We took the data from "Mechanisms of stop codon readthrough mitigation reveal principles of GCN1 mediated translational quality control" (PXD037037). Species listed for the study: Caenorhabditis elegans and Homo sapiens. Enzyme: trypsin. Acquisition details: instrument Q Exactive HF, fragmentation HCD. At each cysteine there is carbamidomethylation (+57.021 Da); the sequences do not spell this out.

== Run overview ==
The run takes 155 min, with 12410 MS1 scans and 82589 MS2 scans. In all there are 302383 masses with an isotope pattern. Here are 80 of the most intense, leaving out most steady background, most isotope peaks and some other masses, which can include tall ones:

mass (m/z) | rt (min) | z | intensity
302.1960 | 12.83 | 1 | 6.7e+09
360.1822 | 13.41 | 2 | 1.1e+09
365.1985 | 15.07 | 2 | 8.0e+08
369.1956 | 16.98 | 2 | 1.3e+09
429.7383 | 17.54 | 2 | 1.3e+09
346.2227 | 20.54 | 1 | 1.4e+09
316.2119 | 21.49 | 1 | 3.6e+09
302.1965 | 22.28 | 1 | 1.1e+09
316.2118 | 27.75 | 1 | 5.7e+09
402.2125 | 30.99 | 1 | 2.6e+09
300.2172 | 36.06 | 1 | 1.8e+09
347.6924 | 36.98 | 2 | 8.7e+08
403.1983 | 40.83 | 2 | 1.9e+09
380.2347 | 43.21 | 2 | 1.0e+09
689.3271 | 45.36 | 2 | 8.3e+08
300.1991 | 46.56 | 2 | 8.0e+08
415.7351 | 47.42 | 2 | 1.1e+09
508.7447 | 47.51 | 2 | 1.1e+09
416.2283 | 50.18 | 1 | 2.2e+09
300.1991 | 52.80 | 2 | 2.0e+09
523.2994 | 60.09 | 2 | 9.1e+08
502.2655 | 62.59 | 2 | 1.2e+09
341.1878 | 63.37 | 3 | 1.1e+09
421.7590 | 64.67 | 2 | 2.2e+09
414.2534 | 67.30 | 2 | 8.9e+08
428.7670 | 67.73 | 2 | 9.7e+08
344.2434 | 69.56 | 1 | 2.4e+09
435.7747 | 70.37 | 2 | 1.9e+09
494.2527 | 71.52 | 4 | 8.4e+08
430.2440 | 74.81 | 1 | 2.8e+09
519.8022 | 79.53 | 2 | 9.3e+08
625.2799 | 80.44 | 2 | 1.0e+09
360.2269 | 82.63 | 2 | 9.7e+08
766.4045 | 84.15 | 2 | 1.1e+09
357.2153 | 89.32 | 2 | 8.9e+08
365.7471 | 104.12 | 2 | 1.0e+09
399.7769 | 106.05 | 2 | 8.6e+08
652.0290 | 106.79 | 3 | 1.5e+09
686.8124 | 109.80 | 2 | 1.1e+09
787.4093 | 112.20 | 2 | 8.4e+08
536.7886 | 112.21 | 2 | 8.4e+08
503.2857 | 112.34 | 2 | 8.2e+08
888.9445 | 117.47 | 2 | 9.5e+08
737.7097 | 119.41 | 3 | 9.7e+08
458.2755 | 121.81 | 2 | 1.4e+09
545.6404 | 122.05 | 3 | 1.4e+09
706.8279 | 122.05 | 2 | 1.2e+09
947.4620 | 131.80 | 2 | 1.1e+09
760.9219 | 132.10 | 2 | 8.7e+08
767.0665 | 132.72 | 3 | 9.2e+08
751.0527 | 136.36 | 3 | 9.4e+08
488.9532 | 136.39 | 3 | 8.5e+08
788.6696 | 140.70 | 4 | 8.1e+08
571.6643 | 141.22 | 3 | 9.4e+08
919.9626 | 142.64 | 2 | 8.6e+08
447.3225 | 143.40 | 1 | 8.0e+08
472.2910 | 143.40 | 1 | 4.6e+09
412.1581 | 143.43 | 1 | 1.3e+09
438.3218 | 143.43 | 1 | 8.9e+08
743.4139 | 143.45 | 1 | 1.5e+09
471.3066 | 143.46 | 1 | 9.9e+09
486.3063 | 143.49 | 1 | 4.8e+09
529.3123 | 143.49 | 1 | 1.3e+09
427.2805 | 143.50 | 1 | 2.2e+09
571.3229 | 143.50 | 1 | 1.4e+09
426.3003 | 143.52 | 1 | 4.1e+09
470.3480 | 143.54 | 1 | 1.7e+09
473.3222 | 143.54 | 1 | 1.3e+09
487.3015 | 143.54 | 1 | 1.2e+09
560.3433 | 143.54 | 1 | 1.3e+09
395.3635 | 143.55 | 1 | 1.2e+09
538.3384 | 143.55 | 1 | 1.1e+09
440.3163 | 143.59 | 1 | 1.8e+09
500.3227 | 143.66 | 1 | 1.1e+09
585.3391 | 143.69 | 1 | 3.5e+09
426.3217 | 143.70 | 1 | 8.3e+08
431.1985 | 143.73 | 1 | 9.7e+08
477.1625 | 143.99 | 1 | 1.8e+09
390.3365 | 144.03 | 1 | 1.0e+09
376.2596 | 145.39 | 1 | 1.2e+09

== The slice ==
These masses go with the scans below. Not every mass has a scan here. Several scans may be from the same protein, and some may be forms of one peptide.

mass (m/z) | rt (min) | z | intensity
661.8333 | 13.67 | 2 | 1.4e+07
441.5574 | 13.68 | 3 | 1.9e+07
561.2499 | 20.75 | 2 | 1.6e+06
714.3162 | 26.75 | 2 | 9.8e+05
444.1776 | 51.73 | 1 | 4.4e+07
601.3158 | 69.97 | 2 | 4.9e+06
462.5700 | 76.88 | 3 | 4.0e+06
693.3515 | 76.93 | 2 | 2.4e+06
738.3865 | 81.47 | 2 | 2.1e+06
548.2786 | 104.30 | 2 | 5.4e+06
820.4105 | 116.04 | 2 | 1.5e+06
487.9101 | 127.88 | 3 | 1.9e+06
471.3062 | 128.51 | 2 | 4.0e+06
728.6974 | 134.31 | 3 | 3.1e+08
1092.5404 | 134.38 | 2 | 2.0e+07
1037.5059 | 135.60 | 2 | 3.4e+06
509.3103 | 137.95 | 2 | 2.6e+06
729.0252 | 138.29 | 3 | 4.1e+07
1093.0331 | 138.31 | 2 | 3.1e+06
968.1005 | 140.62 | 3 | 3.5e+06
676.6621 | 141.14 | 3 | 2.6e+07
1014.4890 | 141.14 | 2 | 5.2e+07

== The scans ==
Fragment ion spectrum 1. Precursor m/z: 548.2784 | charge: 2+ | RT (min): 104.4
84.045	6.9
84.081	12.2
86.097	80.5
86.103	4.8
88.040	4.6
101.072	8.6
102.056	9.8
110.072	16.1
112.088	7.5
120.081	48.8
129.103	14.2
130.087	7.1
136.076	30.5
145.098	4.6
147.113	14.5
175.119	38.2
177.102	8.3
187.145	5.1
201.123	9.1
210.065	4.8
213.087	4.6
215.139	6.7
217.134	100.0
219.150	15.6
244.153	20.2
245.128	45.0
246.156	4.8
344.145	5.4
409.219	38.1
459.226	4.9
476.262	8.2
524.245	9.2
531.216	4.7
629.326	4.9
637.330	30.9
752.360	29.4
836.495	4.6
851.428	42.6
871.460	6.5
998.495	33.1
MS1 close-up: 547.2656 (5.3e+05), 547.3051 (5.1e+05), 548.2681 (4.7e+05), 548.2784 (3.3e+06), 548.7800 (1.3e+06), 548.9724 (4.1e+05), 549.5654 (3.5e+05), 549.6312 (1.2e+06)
Fragment assignments: a2 = 217.134, imm. L/I = 86.097, imm. F = 120.081, b2 = 245.128, y7 = 851.428, y1 = 175.119, y3 = 409.219, y8 = 998.495, y5 = 637.330, imm. Y = 136.076, y6 = 752.360, y4 = 524.245, imm. R-NH3 = 112.088, internal-DLD = 344.145, b4 = 459.226, y2 = 246.156, imm. D = 88.040
Top candidate: PFVDLDYAR - 99%

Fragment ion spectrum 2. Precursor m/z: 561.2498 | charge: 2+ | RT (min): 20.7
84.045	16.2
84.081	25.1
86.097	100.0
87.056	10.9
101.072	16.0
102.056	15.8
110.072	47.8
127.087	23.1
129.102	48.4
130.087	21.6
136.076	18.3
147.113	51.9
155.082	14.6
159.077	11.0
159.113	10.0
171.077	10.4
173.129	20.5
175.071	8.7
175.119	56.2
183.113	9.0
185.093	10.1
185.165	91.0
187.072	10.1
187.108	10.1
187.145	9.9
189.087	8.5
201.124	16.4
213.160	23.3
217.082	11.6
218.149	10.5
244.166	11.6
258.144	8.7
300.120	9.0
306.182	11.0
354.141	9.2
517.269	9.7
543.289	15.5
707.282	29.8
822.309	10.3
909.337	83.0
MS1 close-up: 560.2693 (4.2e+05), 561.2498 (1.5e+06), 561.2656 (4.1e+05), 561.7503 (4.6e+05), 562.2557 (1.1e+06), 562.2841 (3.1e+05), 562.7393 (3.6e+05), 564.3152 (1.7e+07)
Fragment assignments: imm. L/I = 86.097, a2 = 185.165, y7 = 909.337, y1 = 175.119, y5 = 707.282, b2 = 213.160, imm. E-H2O = 84.045, imm. Q = 101.072, imm. E = 102.056, y6 = 822.309, internal-VS = 187.108, internal-VS-CO = 159.113, y5^2 = 354.141
Top candidate: LVSDCEQDR - 98%

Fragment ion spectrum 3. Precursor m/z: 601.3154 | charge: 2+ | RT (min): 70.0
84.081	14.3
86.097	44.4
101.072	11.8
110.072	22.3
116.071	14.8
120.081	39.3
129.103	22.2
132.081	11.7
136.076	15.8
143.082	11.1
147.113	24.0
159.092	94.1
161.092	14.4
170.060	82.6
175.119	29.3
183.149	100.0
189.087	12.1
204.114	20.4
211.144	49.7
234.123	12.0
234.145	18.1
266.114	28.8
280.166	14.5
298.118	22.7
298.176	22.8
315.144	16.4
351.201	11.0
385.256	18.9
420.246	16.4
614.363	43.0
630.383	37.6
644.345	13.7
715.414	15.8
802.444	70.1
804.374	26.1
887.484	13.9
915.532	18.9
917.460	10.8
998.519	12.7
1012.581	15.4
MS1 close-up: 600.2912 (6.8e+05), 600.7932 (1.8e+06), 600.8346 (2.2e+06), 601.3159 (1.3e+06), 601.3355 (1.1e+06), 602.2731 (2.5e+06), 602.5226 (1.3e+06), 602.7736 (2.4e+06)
Fragment assignments: imm. W = 159.092, imm. L/I = 86.097, y6 = 630.383, y1 = 147.113, internal-PLS = 298.176, b2-NH3 = 298.118, y1-H2O = 129.103, y2 = 234.145, y4 = 420.246, b2 = 315.144, internal-PLS-H2O = 280.166, imm. K-NH3 = 84.081, y8 = 887.484, y9-NH3 = 998.519, imm. Q = 101.072
Top candidate: WQEQPLSVSK - 99%

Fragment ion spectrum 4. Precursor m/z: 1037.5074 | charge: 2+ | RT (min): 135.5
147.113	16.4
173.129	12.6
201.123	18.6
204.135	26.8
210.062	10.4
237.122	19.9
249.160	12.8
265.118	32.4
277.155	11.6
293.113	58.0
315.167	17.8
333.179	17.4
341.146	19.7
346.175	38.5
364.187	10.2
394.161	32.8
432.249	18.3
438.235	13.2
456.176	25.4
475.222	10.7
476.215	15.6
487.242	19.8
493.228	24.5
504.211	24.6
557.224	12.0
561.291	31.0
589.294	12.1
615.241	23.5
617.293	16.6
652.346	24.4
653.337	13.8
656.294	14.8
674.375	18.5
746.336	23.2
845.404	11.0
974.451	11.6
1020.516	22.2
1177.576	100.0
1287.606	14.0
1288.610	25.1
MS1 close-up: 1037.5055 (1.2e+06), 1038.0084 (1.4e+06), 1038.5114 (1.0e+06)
Fragment assignments: y10 = 1177.576, internal-YE = 293.113, b3-H2O = 346.175, internal-TYE = 394.161, internal-TY = 265.118, y5 = 561.291, y2 = 204.135, internal-YEY = 456.176, y11-NH3 = 1288.610, internal-PENY = 504.211, b4 = 493.228, internal-PENYIE = 746.336, internal-TY-CO = 237.122, internal-PEN = 341.146, b2 = 201.123, y6 = 674.375, y4 = 432.249, y3-H2O = 315.167, y3 = 333.179, internal-PENYI = 617.293, y1 = 147.113, b5 = 656.294, y11-H2O = 1287.606, internal-YL-CO = 249.160, a2 = 173.129, y10^2 = 589.294, internal-TYEY = 557.224, internal-YL = 277.155, b4-H2O = 475.222, b3 = 364.187
Top candidate: VTYEYLQPENYIEVEGK - 99%

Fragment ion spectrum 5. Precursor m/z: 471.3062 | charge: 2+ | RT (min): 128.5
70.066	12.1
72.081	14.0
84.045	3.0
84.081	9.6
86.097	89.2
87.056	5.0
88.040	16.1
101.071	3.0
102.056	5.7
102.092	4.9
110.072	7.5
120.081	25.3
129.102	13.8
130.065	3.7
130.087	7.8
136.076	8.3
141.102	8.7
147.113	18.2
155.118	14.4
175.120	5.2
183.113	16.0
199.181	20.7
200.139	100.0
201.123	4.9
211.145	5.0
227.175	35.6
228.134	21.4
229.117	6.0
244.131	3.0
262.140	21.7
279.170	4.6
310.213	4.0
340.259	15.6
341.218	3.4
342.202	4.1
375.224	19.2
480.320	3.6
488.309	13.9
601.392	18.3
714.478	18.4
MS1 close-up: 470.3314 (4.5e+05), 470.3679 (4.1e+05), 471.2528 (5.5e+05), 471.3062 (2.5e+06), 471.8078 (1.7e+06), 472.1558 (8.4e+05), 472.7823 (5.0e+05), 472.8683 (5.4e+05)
Fragment assignments: a2 = 200.139, imm. L/I = 86.097, internal-II = 227.175, y2 = 262.140, b2 = 228.134, internal-II-CO = 199.181, y3 = 375.224, y6 = 714.478, y5 = 601.392, y1 = 147.113, imm. D = 88.040, internal-IIL = 340.259, y4 = 488.309, y1-H2O = 129.102, imm. K-NH3 = 84.081, y1-NH3 = 130.087, internal-LD = 229.117, a1 = 87.056, internal-LD-CO = 201.123, internal-LLD = 342.202, b3 = 341.218, y2-H2O = 244.131
Top candidate: NIILLLDK - 95%

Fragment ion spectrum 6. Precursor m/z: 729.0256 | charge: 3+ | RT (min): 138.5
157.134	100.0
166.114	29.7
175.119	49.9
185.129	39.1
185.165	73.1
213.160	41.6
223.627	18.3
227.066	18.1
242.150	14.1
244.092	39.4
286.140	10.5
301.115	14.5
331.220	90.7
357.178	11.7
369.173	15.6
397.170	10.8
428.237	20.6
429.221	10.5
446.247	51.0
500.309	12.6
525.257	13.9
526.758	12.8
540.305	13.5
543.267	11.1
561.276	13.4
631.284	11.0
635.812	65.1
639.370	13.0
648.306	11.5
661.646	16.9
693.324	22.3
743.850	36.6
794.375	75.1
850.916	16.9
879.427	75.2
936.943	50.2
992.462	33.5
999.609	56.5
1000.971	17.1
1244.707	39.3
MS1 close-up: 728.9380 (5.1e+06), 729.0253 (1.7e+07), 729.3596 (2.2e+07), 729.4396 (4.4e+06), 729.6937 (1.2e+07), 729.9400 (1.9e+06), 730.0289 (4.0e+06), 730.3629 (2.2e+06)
Fragment assignments: a2 = 157.134, y2 = 331.220, y16^2 = 879.427, y14^2 = 794.375, y11^2 = 635.812, y3 = 446.247, y17^2 = 936.943, y1 = 175.119, internal-QD = 244.092, b2 = 185.129, y13^2 = 743.850, y18-NH3^2 = 992.462, y2^2 = 166.114, y12^2 = 693.324, y3-H2O = 428.237, y3^2 = 223.627, y18^2 = 1000.971, y15^2 = 850.916, internal-QDG = 301.115, internal-LQ = 242.150, y4 = 561.276, y9^2 = 526.758, internal-LQD = 357.178, y5 = 648.306, y4-H2O = 543.267, y5-NH3 = 631.284, y3-NH3 = 429.221, internal-DGL = 286.140
Top candidate: ALQDGLTTDFASGFISN(+0.98)DRR - 99%

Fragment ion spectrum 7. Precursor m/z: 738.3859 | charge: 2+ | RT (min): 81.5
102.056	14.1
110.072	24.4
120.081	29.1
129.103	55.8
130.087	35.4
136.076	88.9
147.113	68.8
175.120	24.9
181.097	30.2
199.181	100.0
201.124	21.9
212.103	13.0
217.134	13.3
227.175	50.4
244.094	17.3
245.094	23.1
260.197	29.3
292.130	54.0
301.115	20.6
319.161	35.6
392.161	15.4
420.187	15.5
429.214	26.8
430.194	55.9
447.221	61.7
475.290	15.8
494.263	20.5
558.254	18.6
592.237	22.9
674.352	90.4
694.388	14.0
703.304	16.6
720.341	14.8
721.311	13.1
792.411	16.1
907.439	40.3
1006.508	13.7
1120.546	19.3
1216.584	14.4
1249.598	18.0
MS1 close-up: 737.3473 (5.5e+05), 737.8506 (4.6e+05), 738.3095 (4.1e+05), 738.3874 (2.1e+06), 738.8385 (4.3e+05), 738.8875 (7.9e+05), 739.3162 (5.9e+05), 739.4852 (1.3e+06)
Fragment assignments: a2 = 199.181, y1 = 147.113, y1-H2O = 129.103, b2 = 227.175, y9 = 907.439, y1-NH3 = 130.087, y2 = 260.197, y11 = 1120.546, y12 = 1249.598, y8 = 792.411, y5 = 475.290, b12 = 1216.584, imm. E = 102.056, y10 = 1006.508
Top candidate: LLENVDSTEGSALK - 99%

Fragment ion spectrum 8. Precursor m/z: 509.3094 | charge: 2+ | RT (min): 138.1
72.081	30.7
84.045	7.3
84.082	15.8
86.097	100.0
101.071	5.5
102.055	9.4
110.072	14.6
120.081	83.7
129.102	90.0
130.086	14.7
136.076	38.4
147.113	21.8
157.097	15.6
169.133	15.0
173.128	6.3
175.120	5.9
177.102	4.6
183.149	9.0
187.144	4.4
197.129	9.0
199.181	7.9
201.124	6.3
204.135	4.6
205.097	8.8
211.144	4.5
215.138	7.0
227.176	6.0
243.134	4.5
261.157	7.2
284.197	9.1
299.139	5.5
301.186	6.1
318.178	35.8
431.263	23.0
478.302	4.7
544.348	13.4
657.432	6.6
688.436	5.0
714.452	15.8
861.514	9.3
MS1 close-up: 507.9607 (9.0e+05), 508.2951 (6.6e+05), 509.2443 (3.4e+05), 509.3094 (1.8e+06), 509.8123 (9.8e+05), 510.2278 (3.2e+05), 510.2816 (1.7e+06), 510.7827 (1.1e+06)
Fragment assignments: imm. L/I = 86.097, a2 = 129.102, imm. F = 120.081, y3 = 318.178, imm. V = 72.081, y4 = 431.263, y1 = 147.113, imm. K-NH3 = 84.082, y7 = 714.452, b2 = 157.097, y1-NH3 = 130.086, y5 = 544.348, y8 = 861.514, internal-GLL = 284.197, internal-FG = 205.097, internal-LL-CO = 199.181, y2 = 261.157, y6 = 657.432, internal-LL = 227.176, internal-FG-CO = 177.102
Top candidate: GVFGLLIGNK - 99%

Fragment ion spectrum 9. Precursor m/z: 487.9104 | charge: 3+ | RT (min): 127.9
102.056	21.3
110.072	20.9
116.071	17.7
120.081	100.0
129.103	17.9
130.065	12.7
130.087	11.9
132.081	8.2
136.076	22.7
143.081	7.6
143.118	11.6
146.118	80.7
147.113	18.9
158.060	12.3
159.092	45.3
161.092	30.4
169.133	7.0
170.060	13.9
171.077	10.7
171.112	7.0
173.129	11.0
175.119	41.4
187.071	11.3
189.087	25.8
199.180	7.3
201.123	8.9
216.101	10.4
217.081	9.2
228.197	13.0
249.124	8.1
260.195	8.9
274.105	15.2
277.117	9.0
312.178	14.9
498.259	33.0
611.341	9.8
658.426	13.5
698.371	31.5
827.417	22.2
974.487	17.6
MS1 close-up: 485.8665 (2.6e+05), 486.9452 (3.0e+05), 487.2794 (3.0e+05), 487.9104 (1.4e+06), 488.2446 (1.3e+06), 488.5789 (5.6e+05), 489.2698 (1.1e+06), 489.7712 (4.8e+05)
Fragment assignments: imm. F = 120.081, imm. W = 159.092, y1 = 175.119, y3 = 498.259, y5 = 698.371, a2 = 161.092, b2 = 189.087, y6 = 827.417, imm. E = 102.056, imm. H = 110.072, y7 = 974.487, internal-SEG = 274.105, y2 = 312.178, internal-GL-CO = 143.118, internal-EG = 187.071, internal-SI-CO = 173.129, b2-H2O = 171.077, y4 = 611.341, internal-SE = 217.081, internal-FE = 277.117, internal-SI = 201.123, internal-FE-CO = 249.124, internal-GL = 171.112
Top candidate: TSEGLFESIWHR - 99%

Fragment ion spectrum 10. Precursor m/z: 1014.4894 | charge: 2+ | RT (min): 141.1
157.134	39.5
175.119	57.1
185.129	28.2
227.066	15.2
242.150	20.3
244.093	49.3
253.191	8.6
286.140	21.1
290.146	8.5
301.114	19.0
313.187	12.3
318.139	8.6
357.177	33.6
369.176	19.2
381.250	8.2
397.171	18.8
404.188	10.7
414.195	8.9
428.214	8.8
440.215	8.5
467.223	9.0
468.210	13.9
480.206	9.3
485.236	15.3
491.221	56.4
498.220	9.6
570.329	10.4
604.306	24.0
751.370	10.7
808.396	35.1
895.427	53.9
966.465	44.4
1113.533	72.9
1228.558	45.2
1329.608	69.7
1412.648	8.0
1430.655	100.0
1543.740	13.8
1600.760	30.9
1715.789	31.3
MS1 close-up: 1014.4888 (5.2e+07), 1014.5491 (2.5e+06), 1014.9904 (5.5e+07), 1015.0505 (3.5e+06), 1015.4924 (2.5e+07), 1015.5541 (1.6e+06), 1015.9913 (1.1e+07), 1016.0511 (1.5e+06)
Relative to scan 6, the neutral mass is about 157.09 Da lighter. Shared peaks include scan 6's b2 and y1. Moved by the same mass: that scan's y4 to 404.188 (y3 here), y5 to 491.221 (y4 here).
Fragment assignments: y13 = 1430.655, y10 = 1113.533, y12 = 1329.608, y1 = 175.119, y4 = 491.221, y8 = 895.427, internal-QD = 244.093, y11 = 1228.558, y9 = 966.465, a2 = 157.134, y7 = 808.396, internal-LQD = 357.177, y16 = 1715.789, y15 = 1600.760, b2 = 185.129, y5 = 604.306, internal-DGL = 286.140, internal-LQ = 242.150, internal-QDG = 301.114, b5 = 485.236, b5-NH3 = 468.210, y14 = 1543.740, b3 = 313.187, y3 = 404.188, y6 = 751.370, b5-H2O = 467.223, b4 = 428.214, y2 = 290.146, y13-H2O = 1412.648
Top candidate: ALQDGLTTDFASGFISNDR - 99%

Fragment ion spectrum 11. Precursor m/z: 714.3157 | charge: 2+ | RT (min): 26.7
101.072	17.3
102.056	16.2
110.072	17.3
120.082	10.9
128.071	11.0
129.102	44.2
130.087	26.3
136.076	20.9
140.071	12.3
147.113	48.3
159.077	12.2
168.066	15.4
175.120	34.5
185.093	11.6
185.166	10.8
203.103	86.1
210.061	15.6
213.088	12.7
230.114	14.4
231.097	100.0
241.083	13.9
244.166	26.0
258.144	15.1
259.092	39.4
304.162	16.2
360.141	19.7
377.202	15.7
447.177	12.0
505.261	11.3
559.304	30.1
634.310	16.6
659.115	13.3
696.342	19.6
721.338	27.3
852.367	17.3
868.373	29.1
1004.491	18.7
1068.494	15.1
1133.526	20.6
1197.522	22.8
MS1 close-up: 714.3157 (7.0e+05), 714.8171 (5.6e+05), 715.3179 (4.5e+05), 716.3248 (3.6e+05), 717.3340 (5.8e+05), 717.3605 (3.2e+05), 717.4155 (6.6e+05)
Fragment assignments: b2 = 231.097, a2 = 203.103, y1 = 147.113, y1-H2O = 129.102, internal-EE = 259.092, y7 = 868.373, y6 = 721.338, y1-NH3 = 130.087, y10 = 1197.522, b3 = 360.141, y9-CH4SO = 1004.491, imm. Q = 101.072, y5 = 634.310, imm. E = 102.056, y3 = 377.202, y9 = 1068.494, y2-H2O = 258.144, internal-QT = 230.114, internal-EE-H2O = 241.083, b2-H2O = 213.088, b4 = 447.177, y4 = 505.261
Top candidate: TEESLM(+15.99)SEQTEK - 99%

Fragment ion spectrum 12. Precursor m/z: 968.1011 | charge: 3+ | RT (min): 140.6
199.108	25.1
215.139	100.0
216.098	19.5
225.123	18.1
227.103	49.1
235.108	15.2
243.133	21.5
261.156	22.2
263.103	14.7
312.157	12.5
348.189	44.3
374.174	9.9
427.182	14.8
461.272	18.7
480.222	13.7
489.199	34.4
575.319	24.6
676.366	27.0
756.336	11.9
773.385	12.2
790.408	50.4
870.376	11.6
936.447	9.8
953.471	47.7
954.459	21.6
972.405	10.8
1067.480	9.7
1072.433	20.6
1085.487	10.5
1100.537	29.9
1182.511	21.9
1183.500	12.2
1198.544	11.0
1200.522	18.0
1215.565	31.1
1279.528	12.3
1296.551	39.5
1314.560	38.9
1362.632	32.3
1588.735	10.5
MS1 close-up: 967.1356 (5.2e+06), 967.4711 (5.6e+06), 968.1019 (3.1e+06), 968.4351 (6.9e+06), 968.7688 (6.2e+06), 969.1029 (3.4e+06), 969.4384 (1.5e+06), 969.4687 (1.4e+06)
Fragment assignments: a2 = 215.139, y7 = 790.408, internal-PE = 227.103, y8 = 953.471, y3 = 348.189, b11-H2O = 1296.551, b11 = 1314.560, internal-PEFD = 489.199, y11 = 1362.632, y10 = 1215.565, y9 = 1100.537, y6 = 676.366, internal-PE-CO = 199.108, y5 = 575.319, y2 = 261.156, b10-H2O = 1182.511, b2 = 243.133, internal-NT = 216.098, y4 = 461.272, b2-H2O = 225.123, b10 = 1200.522, internal-DF-CO = 235.108, b4-H2O = 427.182, internal-DF = 263.103, internal-NHLD = 480.222, b3-H2O = 312.157, y7-NH3 = 773.385, b10-NH3 = 1183.500, y10-NH3 = 1198.544, b8 = 972.405, b9 = 1085.487, y13 = 1588.735, internal-PEF = 374.174, y8-NH3 = 936.447, b9-H2O = 1067.480
Top candidate: ELSDFENHLDNPEFDFYNTNLSNK - 99%

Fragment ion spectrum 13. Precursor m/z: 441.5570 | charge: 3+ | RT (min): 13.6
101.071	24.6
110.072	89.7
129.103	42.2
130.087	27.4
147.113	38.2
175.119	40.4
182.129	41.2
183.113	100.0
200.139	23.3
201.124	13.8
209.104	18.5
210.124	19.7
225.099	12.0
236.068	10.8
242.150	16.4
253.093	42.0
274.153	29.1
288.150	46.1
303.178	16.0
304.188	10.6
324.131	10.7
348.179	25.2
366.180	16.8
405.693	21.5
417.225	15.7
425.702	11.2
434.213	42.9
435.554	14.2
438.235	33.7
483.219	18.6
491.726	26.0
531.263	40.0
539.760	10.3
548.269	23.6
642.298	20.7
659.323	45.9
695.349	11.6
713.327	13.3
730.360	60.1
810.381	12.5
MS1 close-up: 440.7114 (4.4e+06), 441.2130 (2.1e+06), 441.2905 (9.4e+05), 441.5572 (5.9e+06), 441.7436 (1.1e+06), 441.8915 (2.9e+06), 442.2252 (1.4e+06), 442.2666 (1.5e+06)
Fragment assignments: imm. H = 110.072, y6 = 730.360, b5-H2O^2 = 288.150, y5 = 659.323, y7^2 = 434.213, internal-DH = 253.093, y1 = 175.119, y4 = 531.263, b4-H2O = 438.235, y8^2 = 491.726, a1 = 101.071, y9^2 = 548.269, a2 = 200.139, y5-NH3 = 642.298, b2-H2O = 210.124, internal-HA = 209.104, internal-IDH = 366.180, y2 = 303.178, y3 = 417.225, precursor-H2O^3 = 435.554, y6-NH3 = 713.327, internal-DH-CO = 225.099, y7-NH3^2 = 425.702, internal-DHA = 324.131, y9-NH3^2 = 539.760
Top candidate: QVIDHAQNNQR - 99%

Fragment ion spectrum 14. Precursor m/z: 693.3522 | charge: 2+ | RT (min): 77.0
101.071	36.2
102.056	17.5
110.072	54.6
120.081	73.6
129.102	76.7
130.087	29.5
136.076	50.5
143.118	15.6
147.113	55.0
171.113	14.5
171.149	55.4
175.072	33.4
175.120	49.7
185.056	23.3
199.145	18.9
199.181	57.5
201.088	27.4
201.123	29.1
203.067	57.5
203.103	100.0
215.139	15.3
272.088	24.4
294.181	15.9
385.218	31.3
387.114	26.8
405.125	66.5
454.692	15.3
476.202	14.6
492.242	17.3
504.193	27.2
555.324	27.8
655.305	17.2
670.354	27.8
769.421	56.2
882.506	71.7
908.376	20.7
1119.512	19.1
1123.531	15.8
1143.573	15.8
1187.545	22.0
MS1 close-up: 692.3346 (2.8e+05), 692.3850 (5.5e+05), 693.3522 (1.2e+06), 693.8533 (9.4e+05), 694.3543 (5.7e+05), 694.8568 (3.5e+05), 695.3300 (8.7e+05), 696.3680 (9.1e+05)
Fragment assignments: y1-H2O = 129.102, y8 = 882.506, b4 = 405.125, b2 = 203.067, y7 = 769.421, y1 = 147.113, imm. H = 110.072, a2 = 175.072, y3 = 385.218, y1-NH3 = 130.087, y5 = 555.324, y6 = 670.354, b5 = 504.193, b4-H2O = 387.114, b3-H2O = 272.088, b2-H2O = 185.056, internal-GL-CO = 143.118, a5 = 476.202, internal-GL = 171.113
Top candidate: DSSDVIVDGLHTK - 99%

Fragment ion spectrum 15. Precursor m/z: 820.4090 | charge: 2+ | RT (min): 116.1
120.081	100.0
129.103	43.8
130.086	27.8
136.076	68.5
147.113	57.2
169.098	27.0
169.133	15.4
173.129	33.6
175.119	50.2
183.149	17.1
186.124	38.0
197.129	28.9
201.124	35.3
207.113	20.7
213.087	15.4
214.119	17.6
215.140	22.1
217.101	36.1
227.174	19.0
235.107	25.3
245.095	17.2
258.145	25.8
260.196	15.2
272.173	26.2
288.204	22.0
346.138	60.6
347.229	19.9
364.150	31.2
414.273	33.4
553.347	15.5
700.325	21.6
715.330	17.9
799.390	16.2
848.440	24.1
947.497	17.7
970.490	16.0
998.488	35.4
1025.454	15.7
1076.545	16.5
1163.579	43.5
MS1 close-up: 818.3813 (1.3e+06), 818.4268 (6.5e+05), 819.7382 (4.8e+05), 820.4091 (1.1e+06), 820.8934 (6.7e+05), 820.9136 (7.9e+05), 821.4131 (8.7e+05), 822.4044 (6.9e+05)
Fragment assignments: imm. F = 120.081, b3-H2O = 346.138, y1 = 147.113, y1-H2O = 129.103, y11 = 1163.579, internal-IS = 201.124, internal-IS-CO = 173.129, b3 = 364.150, internal-TI-H2O = 197.129, y1-NH3 = 130.086, b2 = 235.107, y8 = 848.440, internal-TI = 215.140, a2 = 207.113, y3 = 347.229, y9 = 947.497, y10 = 1076.545, y2 = 260.196
Top candidate: FSEISEVDDGTISLK - 99%

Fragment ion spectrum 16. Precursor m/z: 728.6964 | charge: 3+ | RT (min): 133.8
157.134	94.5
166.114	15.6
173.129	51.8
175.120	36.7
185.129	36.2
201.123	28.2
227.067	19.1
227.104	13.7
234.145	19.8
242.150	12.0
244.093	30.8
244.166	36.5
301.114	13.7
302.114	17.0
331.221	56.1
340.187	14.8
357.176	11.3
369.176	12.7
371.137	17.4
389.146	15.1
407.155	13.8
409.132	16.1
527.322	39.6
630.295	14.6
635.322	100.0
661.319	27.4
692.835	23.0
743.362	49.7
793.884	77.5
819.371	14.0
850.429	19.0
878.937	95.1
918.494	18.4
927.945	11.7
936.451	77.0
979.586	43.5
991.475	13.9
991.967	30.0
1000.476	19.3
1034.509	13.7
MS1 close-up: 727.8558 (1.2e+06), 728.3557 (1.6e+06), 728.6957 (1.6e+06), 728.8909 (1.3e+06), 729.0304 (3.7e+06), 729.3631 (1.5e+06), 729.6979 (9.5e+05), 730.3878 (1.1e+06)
Against scan 6, the neutral mass is about 0.99 Da lighter. Shared peaks include scan 6's b2, y1, y2 and y2^2. Moved by the same mass, divided by the ion's charge: scan 6's y11^2 to 635.322, y12^2 to 692.835, y13^2 to 743.362, y14^2 to 793.884, y15^2 to 850.429.
Fragment assignments: y11^2 = 635.322, y16^2 = 878.937, a2 = 157.134, y14^2 = 793.884, y17^2 = 936.451, y2 = 331.221, internal-IS-CO = 173.129, y13^2 = 743.362, y1 = 175.120, b2 = 185.129, internal-QD = 244.093, y18-NH3^2 = 991.967, internal-IS = 201.123, y12^2 = 692.835, y18^2 = 1000.476, y15^2 = 850.429, y2^2 = 166.114, y5-NH3 = 630.295, y18-H2O^2 = 991.475, internal-QDG = 301.114, y9-NH3 = 1034.509, internal-LQ = 242.150, y17-NH3^2 = 927.945, internal-LQD = 357.176
Top candidate: ALQDGLTTDFASGFISNDRR - 99%

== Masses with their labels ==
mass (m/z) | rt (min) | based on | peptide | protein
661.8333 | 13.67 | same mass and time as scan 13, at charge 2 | QVIDHAQNNQR | Proteobacterial sortase system OmpA family protein (Q966J4)
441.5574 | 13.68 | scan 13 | QVIDHAQNNQR | Proteobacterial sortase system OmpA family protein (Q966J4)
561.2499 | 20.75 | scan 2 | LVSDCEQDR | MPN domain-containing protein (Q93568)
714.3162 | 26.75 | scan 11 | TEESLM(+15.99)SEQTEK | Non-lysosomal glucosylceramidase (O01893)
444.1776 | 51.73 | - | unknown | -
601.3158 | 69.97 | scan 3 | WQEQPLSVSK | mrpl-24
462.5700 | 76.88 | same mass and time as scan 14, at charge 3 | DSSDVIVDGLHTK | mrpl-24
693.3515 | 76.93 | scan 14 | DSSDVIVDGLHTK | mrpl-24
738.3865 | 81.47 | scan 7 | LLENVDSTEGSALK | Ribosomal RNA-processing protein 12-like conserved domain-containing protein (Q965N8)
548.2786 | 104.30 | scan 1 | PFVDLDYAR | mrpl-24
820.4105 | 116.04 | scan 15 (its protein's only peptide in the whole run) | FSEISEVDDGTISLK | C05C12.4 (rests on one peptide)
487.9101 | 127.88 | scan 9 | TSEGLFESIWHR | Non-lysosomal glucosylceramidase (O01893)
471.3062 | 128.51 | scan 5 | NIILLLDK | Ribosomal RNA-processing protein 12-like conserved domain-containing protein (Q965N8)
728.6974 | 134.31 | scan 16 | ALQDGLTTDFASGFISNDRR | Secreted protein (Q23258)
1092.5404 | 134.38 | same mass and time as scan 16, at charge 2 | ALQDGLTTDFASGFISNDRR | Secreted protein (Q23258)
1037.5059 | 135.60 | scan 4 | VTYEYLQPENYIEVEGK | mrpl-24
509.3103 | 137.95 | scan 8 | GVFGLLIGNK | MPN domain-containing protein (Q93568)
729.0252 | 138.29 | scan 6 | ALQDGLTTDFASGFISN(+0.98)DRR | Secreted protein (Q23258)
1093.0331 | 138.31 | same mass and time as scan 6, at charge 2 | ALQDGLTTDFASGFISN(+0.98)DRR | Secreted protein (Q23258)
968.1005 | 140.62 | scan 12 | ELSDFENHLDNPEFDFYNTNLSNK | MPN domain-containing protein (Q93568)
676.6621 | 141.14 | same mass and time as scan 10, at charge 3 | ALQDGLTTDFASGFISNDR | Secreted protein (Q23258)
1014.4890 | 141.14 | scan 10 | ALQDGLTTDFASGFISNDR | Secreted protein (Q23258)

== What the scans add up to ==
- Scans 1, 3, 4 and 14: 4 peptides of Large ribosomal subunit protein uL24m (mrpl-24, P91353). These scans cover residues 13-21, 135-147, 166-175 and 221-237 of its 278 residues.
- Scans 2, 8 and 12: 3 peptides of MPN domain-containing protein (CELE_F25H2.4, Q93568). These scans cover residues 26-35, 118-126 and 164-187 of its 196 residues.
- Scans 5 and 7: 2 peptides of Ribosomal RNA-processing protein 12-like conserved domain-containing protein (CELE_Y46E12BL.2, Q965N8). These scans cover residues 198-211 and 858-865 of its 1334 residues.
- Scans 6, 10 and 16: 2 peptides of Secreted protein (CELE_ZC373.2, Q23258). These scans cover residues 61-80 of its 104 residues.
- Scans 9 and 11: 2 peptides of Non-lysosomal glucosylceramidase (CELE_R08F11.1, O01893). These scans cover residues 429-440 and 767-778 of its 819 residues.